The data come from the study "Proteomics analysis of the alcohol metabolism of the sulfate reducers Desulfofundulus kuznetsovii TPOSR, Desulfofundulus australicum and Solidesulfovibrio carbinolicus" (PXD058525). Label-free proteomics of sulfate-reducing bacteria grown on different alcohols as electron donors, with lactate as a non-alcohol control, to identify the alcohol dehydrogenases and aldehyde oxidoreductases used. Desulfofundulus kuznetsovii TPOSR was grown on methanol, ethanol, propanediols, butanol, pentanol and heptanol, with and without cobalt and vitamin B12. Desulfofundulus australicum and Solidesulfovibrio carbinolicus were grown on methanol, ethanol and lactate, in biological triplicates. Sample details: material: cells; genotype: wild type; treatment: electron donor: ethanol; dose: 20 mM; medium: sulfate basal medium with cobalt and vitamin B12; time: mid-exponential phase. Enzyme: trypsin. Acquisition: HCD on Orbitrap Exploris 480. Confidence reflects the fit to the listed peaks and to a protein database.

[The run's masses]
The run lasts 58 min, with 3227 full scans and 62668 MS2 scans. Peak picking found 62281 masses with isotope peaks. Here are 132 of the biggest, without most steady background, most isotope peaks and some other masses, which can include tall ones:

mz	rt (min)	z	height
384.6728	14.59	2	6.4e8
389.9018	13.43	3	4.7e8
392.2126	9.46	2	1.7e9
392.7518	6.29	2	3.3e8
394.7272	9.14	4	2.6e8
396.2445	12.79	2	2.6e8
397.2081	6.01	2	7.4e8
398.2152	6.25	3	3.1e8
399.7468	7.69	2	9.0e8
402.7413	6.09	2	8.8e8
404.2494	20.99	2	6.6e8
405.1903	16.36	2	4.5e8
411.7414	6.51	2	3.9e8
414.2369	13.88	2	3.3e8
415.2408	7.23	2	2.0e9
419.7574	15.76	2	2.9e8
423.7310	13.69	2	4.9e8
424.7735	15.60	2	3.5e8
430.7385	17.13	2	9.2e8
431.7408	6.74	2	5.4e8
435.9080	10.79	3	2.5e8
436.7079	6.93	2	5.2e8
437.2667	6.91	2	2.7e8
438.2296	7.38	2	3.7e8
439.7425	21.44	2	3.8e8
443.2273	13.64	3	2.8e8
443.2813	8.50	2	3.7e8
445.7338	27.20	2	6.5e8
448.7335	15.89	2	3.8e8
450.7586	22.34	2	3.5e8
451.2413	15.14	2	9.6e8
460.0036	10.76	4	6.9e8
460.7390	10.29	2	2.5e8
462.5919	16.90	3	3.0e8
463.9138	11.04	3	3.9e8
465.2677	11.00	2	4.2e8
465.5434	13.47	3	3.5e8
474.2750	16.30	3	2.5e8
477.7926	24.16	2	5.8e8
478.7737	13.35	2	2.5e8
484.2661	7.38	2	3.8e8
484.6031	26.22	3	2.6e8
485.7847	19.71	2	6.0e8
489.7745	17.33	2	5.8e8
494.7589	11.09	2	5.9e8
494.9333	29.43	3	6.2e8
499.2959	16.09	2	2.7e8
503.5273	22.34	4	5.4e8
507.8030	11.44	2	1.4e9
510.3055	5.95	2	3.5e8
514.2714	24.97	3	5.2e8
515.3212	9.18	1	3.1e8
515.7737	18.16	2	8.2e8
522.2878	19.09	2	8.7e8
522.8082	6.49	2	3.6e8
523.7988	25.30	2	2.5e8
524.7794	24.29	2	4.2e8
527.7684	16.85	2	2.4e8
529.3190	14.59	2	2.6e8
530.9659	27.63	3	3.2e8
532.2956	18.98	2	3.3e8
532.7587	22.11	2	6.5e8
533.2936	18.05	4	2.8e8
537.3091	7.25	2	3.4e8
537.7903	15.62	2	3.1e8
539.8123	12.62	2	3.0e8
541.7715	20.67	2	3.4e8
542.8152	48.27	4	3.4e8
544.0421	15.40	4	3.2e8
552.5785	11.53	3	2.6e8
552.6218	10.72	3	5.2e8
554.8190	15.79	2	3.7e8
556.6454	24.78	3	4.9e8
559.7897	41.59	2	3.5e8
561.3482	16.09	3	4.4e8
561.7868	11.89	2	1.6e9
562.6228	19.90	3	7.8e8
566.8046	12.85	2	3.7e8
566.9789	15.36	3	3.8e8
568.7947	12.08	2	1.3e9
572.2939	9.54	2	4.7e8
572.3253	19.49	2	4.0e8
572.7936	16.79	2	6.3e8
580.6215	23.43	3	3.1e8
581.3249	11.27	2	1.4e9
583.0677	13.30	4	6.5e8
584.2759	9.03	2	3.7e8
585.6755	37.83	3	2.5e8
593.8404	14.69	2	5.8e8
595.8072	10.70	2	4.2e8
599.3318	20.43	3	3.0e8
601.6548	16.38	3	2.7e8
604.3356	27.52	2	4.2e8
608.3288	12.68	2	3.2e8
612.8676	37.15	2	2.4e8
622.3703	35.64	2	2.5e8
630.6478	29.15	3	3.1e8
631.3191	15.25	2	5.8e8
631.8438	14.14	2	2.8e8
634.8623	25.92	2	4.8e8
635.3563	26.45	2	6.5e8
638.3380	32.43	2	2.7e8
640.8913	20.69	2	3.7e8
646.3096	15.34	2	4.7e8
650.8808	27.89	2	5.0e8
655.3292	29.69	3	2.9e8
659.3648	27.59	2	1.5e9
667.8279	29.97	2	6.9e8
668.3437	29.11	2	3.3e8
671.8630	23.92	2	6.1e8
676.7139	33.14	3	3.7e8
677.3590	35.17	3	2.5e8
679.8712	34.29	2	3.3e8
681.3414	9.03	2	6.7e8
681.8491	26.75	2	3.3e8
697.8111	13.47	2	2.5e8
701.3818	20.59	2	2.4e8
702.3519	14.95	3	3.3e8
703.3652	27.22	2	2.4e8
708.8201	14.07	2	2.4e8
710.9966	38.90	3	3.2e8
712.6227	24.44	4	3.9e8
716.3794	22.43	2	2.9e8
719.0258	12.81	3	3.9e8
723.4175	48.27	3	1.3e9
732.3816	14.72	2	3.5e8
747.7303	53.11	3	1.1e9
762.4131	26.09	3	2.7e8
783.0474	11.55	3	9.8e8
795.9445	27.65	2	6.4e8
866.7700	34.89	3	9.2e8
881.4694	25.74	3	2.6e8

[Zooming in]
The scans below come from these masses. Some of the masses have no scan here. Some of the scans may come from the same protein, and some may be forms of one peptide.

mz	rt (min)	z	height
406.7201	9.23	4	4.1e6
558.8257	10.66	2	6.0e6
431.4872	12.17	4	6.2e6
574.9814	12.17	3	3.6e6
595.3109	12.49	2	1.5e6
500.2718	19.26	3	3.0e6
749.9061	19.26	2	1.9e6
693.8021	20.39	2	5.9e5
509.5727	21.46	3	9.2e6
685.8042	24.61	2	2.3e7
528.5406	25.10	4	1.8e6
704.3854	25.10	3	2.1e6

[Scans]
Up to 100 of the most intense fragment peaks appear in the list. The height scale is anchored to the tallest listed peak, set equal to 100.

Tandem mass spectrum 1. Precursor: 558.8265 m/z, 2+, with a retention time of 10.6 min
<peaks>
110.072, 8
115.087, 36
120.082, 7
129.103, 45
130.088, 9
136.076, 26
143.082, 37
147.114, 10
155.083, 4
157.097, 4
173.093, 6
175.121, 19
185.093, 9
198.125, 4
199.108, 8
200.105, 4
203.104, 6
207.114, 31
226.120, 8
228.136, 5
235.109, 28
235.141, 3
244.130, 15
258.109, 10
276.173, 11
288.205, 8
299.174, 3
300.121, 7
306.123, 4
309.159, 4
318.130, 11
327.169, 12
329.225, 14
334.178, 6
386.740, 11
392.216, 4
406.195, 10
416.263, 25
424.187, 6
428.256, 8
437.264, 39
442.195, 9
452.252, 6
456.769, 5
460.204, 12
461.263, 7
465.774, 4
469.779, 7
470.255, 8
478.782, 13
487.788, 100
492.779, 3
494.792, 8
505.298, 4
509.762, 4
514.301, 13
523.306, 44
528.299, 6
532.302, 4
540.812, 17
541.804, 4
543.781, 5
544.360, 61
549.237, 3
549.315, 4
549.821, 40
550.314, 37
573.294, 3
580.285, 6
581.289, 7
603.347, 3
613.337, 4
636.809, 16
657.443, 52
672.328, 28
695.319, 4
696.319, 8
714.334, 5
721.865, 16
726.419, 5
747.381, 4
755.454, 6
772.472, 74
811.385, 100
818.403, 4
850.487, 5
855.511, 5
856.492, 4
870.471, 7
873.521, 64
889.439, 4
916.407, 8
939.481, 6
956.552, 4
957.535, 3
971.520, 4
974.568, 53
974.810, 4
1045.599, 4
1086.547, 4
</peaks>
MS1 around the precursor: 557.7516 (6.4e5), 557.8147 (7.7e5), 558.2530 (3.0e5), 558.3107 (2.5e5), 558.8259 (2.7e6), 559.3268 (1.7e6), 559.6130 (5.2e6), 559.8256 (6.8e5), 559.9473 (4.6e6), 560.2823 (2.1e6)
Call: AATTDIKQLR (prob. 0.99)
From: NADH-quinone oxidoreductase subunit F (C3Y92_00835, A0A4P6HFD4, Solidesulfovibrio carbinolicus)
Assignments:
- 115.087: a_2
- 143.082: b_2
- 155.083: int(AT-H2O)
- 173.093: int(AT)
- 175.121: y_1
- 185.093: int(TT-H2O)
- 203.104: int(TT)
- 226.120: b_3-H2O
- 244.130: b_3
- 288.205: y_2
- 300.121: int(TTD-H2O)
- 318.130: int(TTD)
- 327.169: b_4-H2O
- 329.225: y_5²⁺
- 386.740: y_6²⁺
- 416.263: y_3
- 428.256: y_7-H2O²⁺
- 437.264: y_7²⁺
- 442.195: b_5-H2O
- 460.204: b_5
- 478.782: y_8-H2O²⁺
- 487.788: y_8²⁺
- 514.301: y_9-H2O²⁺
- 523.306: y_9²⁺
- 544.360: y_4
- 549.821: precursor-H2O²⁺
- 550.314: precursor-NH3²⁺
- 573.294: b_6
- 657.443: y_5
- 772.472: y_6
- 855.511: y_7-H2O
- 856.492: y_7-NH3
- 873.521: y_7
- 956.552: y_8-H2O
- 957.535: y_8-NH3
- 974.568: y_8
- 1045.599: y_9
Probable second peptide in the scan: EDRVILSGTK [z=2] - y_1 147.114, y_4 392.216, y_5 505.298, b_5 613.337, b_6 726.419, b_8 870.471, b_9 971.520

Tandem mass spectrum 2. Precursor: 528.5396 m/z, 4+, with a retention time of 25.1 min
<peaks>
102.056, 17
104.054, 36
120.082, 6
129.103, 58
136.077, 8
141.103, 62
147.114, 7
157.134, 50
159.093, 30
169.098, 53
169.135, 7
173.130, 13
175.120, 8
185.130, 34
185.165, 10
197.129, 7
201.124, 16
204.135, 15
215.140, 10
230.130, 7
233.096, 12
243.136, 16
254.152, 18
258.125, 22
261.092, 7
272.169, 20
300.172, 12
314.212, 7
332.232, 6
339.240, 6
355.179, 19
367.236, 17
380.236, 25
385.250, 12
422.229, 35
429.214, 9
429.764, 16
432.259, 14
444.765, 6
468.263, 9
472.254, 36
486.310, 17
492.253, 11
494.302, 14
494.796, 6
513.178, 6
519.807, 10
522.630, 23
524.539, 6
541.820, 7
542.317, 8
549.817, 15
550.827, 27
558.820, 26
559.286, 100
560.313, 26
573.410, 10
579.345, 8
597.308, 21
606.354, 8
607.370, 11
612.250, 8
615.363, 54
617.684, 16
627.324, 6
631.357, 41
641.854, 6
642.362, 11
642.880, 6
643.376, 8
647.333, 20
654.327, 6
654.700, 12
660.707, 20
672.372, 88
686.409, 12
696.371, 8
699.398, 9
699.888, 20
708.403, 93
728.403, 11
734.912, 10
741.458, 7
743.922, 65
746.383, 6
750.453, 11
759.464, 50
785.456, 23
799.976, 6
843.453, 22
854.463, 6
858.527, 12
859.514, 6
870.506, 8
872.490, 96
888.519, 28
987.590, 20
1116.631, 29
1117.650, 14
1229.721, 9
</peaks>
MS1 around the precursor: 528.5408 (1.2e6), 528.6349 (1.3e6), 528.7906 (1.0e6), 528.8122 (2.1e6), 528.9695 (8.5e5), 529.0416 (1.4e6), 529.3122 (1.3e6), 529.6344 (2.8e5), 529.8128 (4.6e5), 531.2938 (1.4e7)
Call: MEDHVKSALEIVKAQASVR (prob. 0.99)
From: Transcriptional regulator (C3Y92_04355, A0A4P6HJ90, Solidesulfovibrio carbinolicus)
Assignments:
- 102.056: Imm-E
- 104.054: Imm-M
- 175.120: y_1
- 233.096: a_2
- 261.092: b_2
- 380.236: y_7²⁺
- 429.764: y_8²⁺
- 432.259: y_4
- 486.310: y_9²⁺
- 513.178: b_4
- 541.820: y_10-H2O²⁺
- 542.317: y_10-NH3²⁺
- 550.827: y_10²⁺
- 560.313: y_5
- 579.345: y_16³⁺
- 607.370: y_11²⁺
- 612.250: b_5
- 617.684: y_17³⁺
- 627.324: b_11²⁺
- 631.357: y_6
- 642.880: y_12²⁺
- 643.376: y_12²⁺ 13C
- 660.707: y_18³⁺
- 686.409: y_13²⁺
- 741.458: y_14-H2O²⁺
- 750.453: y_14²⁺
- 759.464: y_7
- 799.976: y_15²⁺
- 858.527: y_8
- 859.514: y_16-H2O²⁺
Probable second peptide in the scan: ALSLLSPAER [z=2] - b_2 185.130, b_4 385.250, y_4 472.254, y_5 559.286, y_6 672.372, y_7 785.456, y_8 872.490

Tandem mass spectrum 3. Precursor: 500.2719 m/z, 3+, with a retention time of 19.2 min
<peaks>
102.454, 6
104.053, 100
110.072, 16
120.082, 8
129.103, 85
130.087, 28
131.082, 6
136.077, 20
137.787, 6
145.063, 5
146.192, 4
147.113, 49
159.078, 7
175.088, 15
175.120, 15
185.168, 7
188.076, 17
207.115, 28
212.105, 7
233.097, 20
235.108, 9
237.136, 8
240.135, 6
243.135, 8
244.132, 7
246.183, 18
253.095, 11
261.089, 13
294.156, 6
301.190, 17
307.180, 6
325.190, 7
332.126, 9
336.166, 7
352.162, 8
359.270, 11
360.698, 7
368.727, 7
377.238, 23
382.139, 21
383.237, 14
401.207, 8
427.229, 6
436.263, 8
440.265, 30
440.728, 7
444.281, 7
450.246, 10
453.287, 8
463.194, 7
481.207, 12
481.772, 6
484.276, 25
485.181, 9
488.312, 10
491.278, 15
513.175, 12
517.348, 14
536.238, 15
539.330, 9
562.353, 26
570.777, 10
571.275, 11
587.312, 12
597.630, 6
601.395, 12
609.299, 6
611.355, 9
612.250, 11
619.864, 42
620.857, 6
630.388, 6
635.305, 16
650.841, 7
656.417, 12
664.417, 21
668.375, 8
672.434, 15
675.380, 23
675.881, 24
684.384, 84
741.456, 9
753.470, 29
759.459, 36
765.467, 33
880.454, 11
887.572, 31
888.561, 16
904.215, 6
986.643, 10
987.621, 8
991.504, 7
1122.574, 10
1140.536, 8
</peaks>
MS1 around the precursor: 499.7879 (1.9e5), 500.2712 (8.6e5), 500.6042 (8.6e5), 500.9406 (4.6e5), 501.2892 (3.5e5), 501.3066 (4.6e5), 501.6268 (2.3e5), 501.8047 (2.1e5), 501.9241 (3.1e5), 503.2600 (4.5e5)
Against scan 2, this peptide measures about 612.34 Da lighter. Shared peaks include scan 2's b_2, b_4 and b_5. Shifted by that mass, divided by the ion's charge: scan 2's y_14²⁺ to 444.281 (y_8²⁺ here).
Call: MEDHVKSALEIVK (prob. 0.99)
From: Transcriptional regulator (C3Y92_04355, A0A4P6HJ90, Solidesulfovibrio carbinolicus)
Assignments:
- 104.053: Imm-M
- 110.072: Imm-H
- 129.103: y_1-H2O
- 130.087: y_1-NH3
- 131.082: int(SA-CO)
- 147.113: y_1
- 159.078: int(SA)
- 233.097: a_2
- 237.136: int(HV)
- 243.135: int(LE)
- 246.183: y_2
- 253.095: int(DH)
- 261.089: b_2
- 352.162: int(DHV)
- 359.270: y_3
- 382.139: int(EDH)
- 401.207: int(SALE)
- 444.281: y_8²⁺
- 481.207: int(EDHV)
- 485.181: a_4
- 488.312: y_4
- 513.175: b_4
- 562.353: y_10²⁺
- 570.777: b_10²⁺
- 571.275: b_10²⁺ 13C
- 601.395: y_5
- 611.355: y_11-NH3²⁺
- 612.250: b_5
- 619.864: y_11²⁺
- 672.434: y_6
- 675.380: y_12-H2O²⁺
- 675.881: y_12-NH3²⁺
- 684.384: y_12²⁺
- 741.456: y_7-H2O
- 759.459: y_7
- 887.572: y_8
- 986.643: y_9
- 1140.536: b_10

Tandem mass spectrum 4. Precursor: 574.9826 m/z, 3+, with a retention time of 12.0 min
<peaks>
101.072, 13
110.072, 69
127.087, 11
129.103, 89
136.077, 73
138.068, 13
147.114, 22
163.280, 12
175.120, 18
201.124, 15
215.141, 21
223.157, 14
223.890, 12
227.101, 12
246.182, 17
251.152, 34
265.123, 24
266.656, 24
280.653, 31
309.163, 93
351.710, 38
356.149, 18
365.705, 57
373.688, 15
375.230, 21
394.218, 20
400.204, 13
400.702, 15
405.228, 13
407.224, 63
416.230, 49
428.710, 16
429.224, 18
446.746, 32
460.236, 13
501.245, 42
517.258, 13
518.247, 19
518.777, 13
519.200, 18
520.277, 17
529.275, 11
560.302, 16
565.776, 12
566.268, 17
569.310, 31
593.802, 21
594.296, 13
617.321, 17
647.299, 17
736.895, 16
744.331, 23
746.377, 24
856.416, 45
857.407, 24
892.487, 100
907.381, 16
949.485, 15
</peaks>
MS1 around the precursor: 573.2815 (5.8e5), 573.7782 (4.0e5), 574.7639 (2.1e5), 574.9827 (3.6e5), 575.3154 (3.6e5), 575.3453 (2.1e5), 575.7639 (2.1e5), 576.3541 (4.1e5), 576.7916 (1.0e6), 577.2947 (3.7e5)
Call: HLATHGLTPEEYKVK (prob. 0.99)
From: Transcriptional regulator (C3Y92_04355, A0A4P6HJ90, Solidesulfovibrio carbinolicus)
Assignments:
- 110.072: Imm-H
- 129.103: y_1-H2O
- 136.077: Imm-Y
- 147.114: y_1
- 215.141: int(LT)
- 223.157: a_2
- 246.182: y_2
- 251.152: b_2
- 280.653: b_5²⁺
- 309.163: b_6²⁺
- 356.149: int(PEE)
- 365.705: b_7²⁺
- 405.228: b_4-H2O
- 407.224: b_8-H2O²⁺
- 416.230: b_8²⁺
- 446.746: y_7²⁺
- 520.277: b_10-H2O²⁺
- 529.275: b_10²⁺
- 560.302: b_5
- 569.310: precursor-NH3³⁺
- 593.802: b_11²⁺
- 617.321: b_6
- 736.895: y_13²⁺
- 746.377: int(PEEYKV)
- 892.487: y_7

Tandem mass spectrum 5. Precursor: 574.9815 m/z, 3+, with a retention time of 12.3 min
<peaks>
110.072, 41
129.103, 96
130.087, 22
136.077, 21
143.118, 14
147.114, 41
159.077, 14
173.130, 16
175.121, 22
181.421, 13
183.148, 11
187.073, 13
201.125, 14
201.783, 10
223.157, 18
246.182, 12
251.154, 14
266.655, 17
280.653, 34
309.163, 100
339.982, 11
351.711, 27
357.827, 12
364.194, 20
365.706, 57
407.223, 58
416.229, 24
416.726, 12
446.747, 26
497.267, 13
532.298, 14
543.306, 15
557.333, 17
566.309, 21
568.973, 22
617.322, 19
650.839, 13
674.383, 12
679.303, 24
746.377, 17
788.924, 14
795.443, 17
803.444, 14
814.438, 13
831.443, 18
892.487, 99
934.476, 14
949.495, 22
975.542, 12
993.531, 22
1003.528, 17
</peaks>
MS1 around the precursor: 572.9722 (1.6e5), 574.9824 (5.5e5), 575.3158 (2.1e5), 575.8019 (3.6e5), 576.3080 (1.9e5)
Same precursor as scan 4 and at about the same time. Recurring here: that scan's b_6, b_6²⁺, b_7²⁺, b_8²⁺, y_1, y_2, y_7 and y_7²⁺.
Call: HLATHGLTPEEYKVK (prob. 0.99)
From: Transcriptional regulator (C3Y92_04355, A0A4P6HJ90, Solidesulfovibrio carbinolicus)
Assignments:
- 110.072: Imm-H
- 129.103: y_1-H2O
- 130.087: y_1-NH3
- 136.077: Imm-Y
- 147.114: y_1
- 223.157: a_2
- 246.182: y_2
- 251.154: b_2
- 280.653: b_5²⁺
- 309.163: b_6²⁺
- 365.706: b_7²⁺
- 407.223: b_8-H2O²⁺
- 416.229: b_8²⁺
- 446.747: y_7²⁺
- 497.267: y_8²⁺
- 568.973: precursor-H2O³⁺
- 617.322: b_6
- 650.839: y_11²⁺
- 746.377: int(PEEYKV)
- 788.924: b_14²⁺
- 795.443: y_6
- 831.443: b_8
- 892.487: y_7
- 993.531: y_8

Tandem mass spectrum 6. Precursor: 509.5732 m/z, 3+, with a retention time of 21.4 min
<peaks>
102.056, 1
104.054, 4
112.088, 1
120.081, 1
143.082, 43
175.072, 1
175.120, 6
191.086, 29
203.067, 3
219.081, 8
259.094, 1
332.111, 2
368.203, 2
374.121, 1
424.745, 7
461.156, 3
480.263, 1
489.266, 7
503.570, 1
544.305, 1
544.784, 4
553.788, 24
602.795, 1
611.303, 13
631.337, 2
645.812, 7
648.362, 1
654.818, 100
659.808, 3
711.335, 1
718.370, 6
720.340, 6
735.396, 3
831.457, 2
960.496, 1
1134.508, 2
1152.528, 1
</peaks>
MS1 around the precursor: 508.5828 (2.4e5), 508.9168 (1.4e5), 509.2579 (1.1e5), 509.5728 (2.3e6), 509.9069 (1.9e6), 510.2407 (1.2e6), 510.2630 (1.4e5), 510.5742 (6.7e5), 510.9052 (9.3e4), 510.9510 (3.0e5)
Call: SMSDEEISSMVRR (prob. 0.99)
From: Transcriptional regulator (C3Y92_04355, A0A4P6HJ90, Solidesulfovibrio carbinolicus)
Assignments:
- 102.056: Imm-E
- 104.054: Imm-M
- 112.088: Imm-R-NH3
- 175.072: int(SS)
- 175.120: y_1
- 191.086: a_2
- 203.067: int(SD)
- 219.081: b_2
- 259.094: int(EE)
- 332.111: int(SDE)
- 368.203: y_6²⁺
- 374.121: int(DEE)
- 424.745: y_7²⁺
- 461.156: int(SDEE)
- 480.263: y_8-H2O²⁺
- 489.266: y_8²⁺
- 503.570: precursor-H2O³⁺
- 544.305: y_4-NH3
- 544.784: y_9-H2O²⁺
- 553.788: y_9²⁺
- 611.303: y_10²⁺
- 631.337: y_5-NH3
- 645.812: y_11-H2O²⁺
- 648.362: y_5
- 654.818: y_11²⁺
- 711.335: y_12-H2O²⁺
- 718.370: y_6-NH3
- 720.340: y_12²⁺
- 735.396: y_6
- 831.457: y_7-NH3
- 960.496: y_8-NH3

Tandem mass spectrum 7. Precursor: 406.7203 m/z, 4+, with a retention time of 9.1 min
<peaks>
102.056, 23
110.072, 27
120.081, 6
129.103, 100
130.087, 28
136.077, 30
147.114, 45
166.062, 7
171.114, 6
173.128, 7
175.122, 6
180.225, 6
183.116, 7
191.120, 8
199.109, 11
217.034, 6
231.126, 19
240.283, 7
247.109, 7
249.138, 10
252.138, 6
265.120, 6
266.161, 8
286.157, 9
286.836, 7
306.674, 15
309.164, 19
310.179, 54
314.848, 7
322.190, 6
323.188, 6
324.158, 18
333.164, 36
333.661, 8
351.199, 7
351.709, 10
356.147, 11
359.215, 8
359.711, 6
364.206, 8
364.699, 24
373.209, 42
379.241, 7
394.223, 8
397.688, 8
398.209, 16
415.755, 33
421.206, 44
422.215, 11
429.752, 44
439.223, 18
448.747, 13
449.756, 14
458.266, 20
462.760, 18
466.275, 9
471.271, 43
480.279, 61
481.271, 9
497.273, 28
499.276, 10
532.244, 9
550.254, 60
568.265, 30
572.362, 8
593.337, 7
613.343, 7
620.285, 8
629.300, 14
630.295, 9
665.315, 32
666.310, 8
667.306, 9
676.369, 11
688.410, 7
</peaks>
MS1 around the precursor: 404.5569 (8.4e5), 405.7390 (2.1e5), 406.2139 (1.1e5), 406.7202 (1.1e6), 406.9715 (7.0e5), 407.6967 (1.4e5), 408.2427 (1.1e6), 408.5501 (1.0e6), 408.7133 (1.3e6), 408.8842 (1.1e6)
Call: KHLATHGLTPEEYK (prob. 0.99)
From: Transcriptional regulator (C3Y92_04355, A0A4P6HJ90, Solidesulfovibrio carbinolicus)
Assignments:
- 102.056: Imm-E
- 110.072: Imm-H
- 129.103: y_1-H2O
- 130.087: y_1-NH3
- 136.077: Imm-Y
- 147.114: y_1
- 171.114: int(GL)
- 199.109: int(TP)
- 249.138: b_7³⁺
- 266.161: b_2
- 286.836: b_8³⁺
- 310.179: y_2
- 322.190: int(HLA)
- 324.158: y_5-H2O²⁺
- 333.164: y_5²⁺
- 356.147: int(PEE)
- 364.206: b_7-H2O²⁺
- 364.699: b_7-NH3²⁺
- 373.209: b_7²⁺
- 379.241: b_3
- 421.206: y_3-H2O
- 429.752: b_8²⁺
- 439.223: y_3
- 471.271: b_9-H2O²⁺
- 480.279: b_9²⁺
- 550.254: y_4-H2O
- 568.265: y_4
- 665.315: y_5

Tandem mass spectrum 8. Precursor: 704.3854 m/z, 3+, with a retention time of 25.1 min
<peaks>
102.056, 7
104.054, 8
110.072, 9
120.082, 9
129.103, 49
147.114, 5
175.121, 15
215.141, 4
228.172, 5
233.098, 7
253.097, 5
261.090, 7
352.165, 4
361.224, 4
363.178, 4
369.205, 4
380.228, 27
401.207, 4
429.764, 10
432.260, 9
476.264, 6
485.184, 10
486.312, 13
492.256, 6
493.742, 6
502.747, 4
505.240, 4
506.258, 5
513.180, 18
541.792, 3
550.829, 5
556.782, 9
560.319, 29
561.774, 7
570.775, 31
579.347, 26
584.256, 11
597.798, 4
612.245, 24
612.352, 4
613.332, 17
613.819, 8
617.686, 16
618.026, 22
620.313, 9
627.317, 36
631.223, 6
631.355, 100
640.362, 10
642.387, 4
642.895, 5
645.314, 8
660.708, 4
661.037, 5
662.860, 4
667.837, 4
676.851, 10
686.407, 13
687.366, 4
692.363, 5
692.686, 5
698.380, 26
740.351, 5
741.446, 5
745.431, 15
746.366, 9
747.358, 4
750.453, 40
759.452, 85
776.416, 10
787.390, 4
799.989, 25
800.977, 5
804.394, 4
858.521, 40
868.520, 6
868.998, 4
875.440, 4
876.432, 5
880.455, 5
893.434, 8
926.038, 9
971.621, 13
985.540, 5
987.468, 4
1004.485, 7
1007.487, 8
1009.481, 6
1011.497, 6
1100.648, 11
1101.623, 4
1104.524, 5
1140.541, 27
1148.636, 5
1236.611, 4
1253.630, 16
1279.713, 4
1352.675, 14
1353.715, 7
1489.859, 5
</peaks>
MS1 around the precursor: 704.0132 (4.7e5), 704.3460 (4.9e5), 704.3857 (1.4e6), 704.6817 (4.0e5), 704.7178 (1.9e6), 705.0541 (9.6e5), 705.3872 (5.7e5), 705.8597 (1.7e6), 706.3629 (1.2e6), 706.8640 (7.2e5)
The same neutral mass as scan 2, in a different charge state and at about the same time. Shared peaks include that scan's y_10²⁺, y_12²⁺, y_13²⁺, y_14²⁺, y_15²⁺, y_16³⁺, y_17³⁺ and y_18³⁺.
Call: MEDHVKSALEIVKAQASVR (prob. 0.99)
From: Transcriptional regulator (C3Y92_04355, A0A4P6HJ90, Solidesulfovibrio carbinolicus)
Assignments:
- 102.056: Imm-E
- 104.054: Imm-M
- 110.072: Imm-H
- 175.121: y_1
- 228.172: int(VK)
- 233.098: a_2
- 253.097: int(DH)
- 261.090: b_2
- 352.165: int(DHV)
- 361.224: y_3
- 380.228: y_7²⁺
- 401.207: int(SALE)
- 429.764: y_8²⁺
- 432.260: y_4
- 485.184: a_4
- 486.312: y_9²⁺
- 506.258: b_9²⁺
- 513.180: b_4
- 550.829: y_10²⁺
- 560.319: y_5
- 561.774: b_10-H2O²⁺
- 570.775: b_10²⁺
- 579.347: y_16³⁺
- 584.256: a_5
- 612.245: b_5
- 617.686: y_17³⁺
- 618.026: y_17³⁺ 13C
- 627.317: b_11²⁺
- 631.355: y_6
- 642.895: y_12²⁺
- 660.708: y_18³⁺
- 661.037: y_18³⁺ 13C
- 676.851: b_12²⁺
- 686.407: y_13²⁺
- 698.380: precursor-H2O³⁺
- 740.351: b_6
- 741.446: y_7-H2O
- 750.453: y_14²⁺
- 759.452: y_7
- 776.416: b_14²⁺
- 799.989: y_15²⁺
- 858.521: y_8
- 868.520: y_16²⁺
- 926.038: y_17²⁺
- 1011.497: b_9
- 1100.648: y_10
- 1140.541: b_10
- 1236.611: b_11-NH3
- 1253.630: b_11

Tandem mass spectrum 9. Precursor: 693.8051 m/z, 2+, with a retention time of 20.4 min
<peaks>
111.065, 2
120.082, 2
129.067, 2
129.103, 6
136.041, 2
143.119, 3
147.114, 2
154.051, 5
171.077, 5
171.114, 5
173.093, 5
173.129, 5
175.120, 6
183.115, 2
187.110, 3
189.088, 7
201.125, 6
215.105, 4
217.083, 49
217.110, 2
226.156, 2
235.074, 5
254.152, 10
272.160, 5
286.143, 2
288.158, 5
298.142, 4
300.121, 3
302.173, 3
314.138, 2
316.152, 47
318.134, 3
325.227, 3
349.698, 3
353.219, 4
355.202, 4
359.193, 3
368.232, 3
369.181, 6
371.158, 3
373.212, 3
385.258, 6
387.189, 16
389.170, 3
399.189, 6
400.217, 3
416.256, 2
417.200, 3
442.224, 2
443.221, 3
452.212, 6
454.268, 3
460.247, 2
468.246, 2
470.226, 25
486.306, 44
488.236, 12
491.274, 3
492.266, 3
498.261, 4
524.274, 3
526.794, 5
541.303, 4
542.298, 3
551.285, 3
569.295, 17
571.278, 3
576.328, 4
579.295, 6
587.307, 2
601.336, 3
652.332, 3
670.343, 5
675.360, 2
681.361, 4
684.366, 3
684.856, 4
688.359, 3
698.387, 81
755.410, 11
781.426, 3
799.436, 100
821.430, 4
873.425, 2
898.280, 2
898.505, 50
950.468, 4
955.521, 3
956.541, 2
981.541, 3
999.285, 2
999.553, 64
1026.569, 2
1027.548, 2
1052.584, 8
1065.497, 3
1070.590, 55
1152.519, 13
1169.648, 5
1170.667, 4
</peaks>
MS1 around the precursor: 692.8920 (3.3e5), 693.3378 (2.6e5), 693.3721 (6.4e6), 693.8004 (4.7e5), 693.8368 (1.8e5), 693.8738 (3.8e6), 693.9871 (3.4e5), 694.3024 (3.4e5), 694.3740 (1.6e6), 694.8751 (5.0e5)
Call: SM(+15.99)SDEEISSMVR (prob. 0.90)
From: Transcriptional regulator (C3Y92_04355, A0A4P6HJ90, Solidesulfovibrio carbinolicus)
Assignments:
- 171.077: b_2-CH4SO
- 175.120: y_1
- 235.074: b_2
- 492.266: y_4
- 579.295: y_5
- 675.360: y_6-NH3
- 821.430: y_7
- 950.468: y_8
- 1065.497: y_9
- 1152.519: y_10
Probable second peptide in the scan: TDVATVTPDTPLR [z=2] - b_2 217.083, b_3 316.152, y_3 385.258, b_4 387.189, y_4 486.306, b_5 488.236, b_6 587.307, y_5 601.336, b_7 688.359, y_6 698.387, y_7 799.436, y_8 898.505, y_9 999.553, y_10 1070.590

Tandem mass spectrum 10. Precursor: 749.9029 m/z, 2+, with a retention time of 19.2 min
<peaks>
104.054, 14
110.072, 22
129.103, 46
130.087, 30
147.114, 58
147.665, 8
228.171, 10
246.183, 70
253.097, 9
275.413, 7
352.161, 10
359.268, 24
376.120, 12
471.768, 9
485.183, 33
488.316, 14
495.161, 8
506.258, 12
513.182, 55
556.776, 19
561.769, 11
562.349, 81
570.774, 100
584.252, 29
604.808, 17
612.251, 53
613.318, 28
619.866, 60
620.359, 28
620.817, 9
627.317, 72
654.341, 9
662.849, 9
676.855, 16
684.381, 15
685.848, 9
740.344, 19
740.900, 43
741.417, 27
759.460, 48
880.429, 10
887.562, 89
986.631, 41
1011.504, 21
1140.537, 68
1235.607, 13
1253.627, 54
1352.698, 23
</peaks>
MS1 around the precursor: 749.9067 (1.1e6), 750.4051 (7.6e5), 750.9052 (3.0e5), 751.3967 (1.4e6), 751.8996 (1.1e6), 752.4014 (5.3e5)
The same neutral mass as scan 3, in a different charge state and at about the same time. The peaks in common include scan 3's y_3, y_4, y_7, y_8, y_9, y_10²⁺, y_11²⁺ and y_12²⁺.
Call: MEDHVKSALEIVK (prob. 0.99)
From: Transcriptional regulator (C3Y92_04355, A0A4P6HJ90, Solidesulfovibrio carbinolicus)
Assignments:
- 104.054: Imm-M
- 110.072: Imm-H
- 129.103: y_1-H2O
- 130.087: y_1-NH3
- 147.114: y_1
- 228.171: y_2-H2O
- 246.183: y_2
- 253.097: int(DH)
- 352.161: int(DHV)
- 359.268: y_3
- 376.120: b_3
- 485.183: a_4
- 488.316: y_4
- 495.161: b_4-H2O
- 506.258: b_9²⁺
- 513.182: b_4
- 561.769: b_10-H2O²⁺
- 562.349: y_10²⁺
- 570.774: b_10²⁺
- 584.252: a_5
- 612.251: b_5
- 619.866: y_11²⁺
- 627.317: b_11²⁺
- 676.855: b_12²⁺
- 684.381: y_12²⁺
- 740.344: b_6
- 740.900: precursor-H2O²⁺
- 759.460: y_7
- 887.562: y_8
- 986.631: y_9
- 1011.504: b_9
- 1140.537: b_10
- 1235.607: b_11-H2O
- 1253.627: b_11
- 1352.698: b_12

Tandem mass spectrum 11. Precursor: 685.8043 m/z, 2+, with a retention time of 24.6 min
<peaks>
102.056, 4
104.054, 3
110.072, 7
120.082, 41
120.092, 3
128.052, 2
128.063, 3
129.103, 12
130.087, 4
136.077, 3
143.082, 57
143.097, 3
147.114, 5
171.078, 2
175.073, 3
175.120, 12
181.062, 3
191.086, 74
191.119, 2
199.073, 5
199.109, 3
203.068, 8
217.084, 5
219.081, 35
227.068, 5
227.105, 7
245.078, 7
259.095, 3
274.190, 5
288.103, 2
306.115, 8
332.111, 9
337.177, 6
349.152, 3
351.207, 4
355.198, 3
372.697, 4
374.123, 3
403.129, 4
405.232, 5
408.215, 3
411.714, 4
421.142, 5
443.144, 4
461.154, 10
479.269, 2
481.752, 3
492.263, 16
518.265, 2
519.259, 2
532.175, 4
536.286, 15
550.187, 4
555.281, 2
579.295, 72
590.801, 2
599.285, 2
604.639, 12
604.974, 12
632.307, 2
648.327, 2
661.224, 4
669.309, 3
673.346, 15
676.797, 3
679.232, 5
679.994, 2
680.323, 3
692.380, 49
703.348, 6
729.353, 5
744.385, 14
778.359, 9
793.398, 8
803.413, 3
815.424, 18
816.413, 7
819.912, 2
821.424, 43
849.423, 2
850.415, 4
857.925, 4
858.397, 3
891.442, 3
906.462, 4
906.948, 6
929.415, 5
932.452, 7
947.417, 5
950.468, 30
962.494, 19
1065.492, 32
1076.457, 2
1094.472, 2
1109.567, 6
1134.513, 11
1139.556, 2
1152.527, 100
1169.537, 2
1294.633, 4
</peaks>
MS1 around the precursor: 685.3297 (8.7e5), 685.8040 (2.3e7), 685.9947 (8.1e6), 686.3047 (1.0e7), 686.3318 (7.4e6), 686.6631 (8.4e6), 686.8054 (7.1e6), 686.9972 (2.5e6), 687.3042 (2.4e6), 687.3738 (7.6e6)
Against scan 9, the neutral mass is about 16.00 Da lighter. The peaks in common include that scan's y_1, y_4, y_5, y_7, y_8, y_9 and y_10.
Call: SMSDEEISSMVR (prob. 0.99)
From: Transcriptional regulator (C3Y92_04355, A0A4P6HJ90, Solidesulfovibrio carbinolicus)
Assignments:
- 102.056: Imm-E
- 104.054: Imm-M
- 175.073: int(SS)
- 175.120: y_1
- 191.086: a_2
- 203.068: int(SD)
- 219.081: b_2
- 259.095: int(EE)
- 274.190: y_2
- 288.103: b_3-H2O
- 306.115: b_3
- 332.111: int(SDE)
- 374.123: int(DEE)
- 403.129: b_4-H2O
- 405.232: y_3
- 421.142: b_4
- 461.154: int(SDEE)
- 492.263: y_4
- 532.175: b_5-H2O
- 550.187: b_5
- 579.295: y_5
- 661.224: b_6-H2O
- 676.797: precursor-H2O²⁺
- 679.232: b_6
- 692.380: y_6
- 803.413: y_7-H2O
- 821.424: y_7
- 932.452: y_8-H2O
- 950.468: y_8
- 1065.492: y_9
- 1134.513: y_10-H2O
- 1152.527: y_10
Probable second peptide in the scan: EDPEKYNAFFAAHGQGFK [z=3] - y_1 147.114, b_2 245.078, y_3 351.207, y_5 536.286, y_6 673.346, y_7 744.385, y_8 815.424, b_8 947.417, y_9 962.494, y_10 1109.567, y_12 1294.633

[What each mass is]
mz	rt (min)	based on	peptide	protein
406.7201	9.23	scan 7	KHLATHGLTPEEYK	Transcriptional regulator (A0A4P6HJ90)
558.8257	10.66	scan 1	AATTDIKQLR	NADH-quinone oxidoreductase subunit F (A0A4P6HFD4)
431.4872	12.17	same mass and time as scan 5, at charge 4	HLATHGLTPEEYKVK	Transcriptional regulator (A0A4P6HJ90)
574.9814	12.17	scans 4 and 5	HLATHGLTPEEYKVK	Transcriptional regulator (A0A4P6HJ90)
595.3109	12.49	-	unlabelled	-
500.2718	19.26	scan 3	MEDHVKSALEIVK	Transcriptional regulator (A0A4P6HJ90)
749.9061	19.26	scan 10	MEDHVKSALEIVK	Transcriptional regulator (A0A4P6HJ90)
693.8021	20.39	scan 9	SM(+15.99)SDEEISSMVR	Transcriptional regulator (A0A4P6HJ90)
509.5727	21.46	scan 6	SMSDEEISSMVRR	Transcriptional regulator (A0A4P6HJ90)
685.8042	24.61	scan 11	SMSDEEISSMVR	Transcriptional regulator (A0A4P6HJ90)
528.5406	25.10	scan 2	MEDHVKSALEIVKAQASVR	Transcriptional regulator (A0A4P6HJ90)
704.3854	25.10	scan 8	MEDHVKSALEIVKAQASVR	Transcriptional regulator (A0A4P6HJ90)

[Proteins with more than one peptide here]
- Scans 2, 3, 4, 5, 6, 7, 8, 9, 10 and 11: 6 peptides of Transcriptional regulator (C3Y92_04355, A0A4P6HJ90, Solidesulfovibrio carbinolicus). These scans cover residues 1-32 and 81-96 of its 132 residues.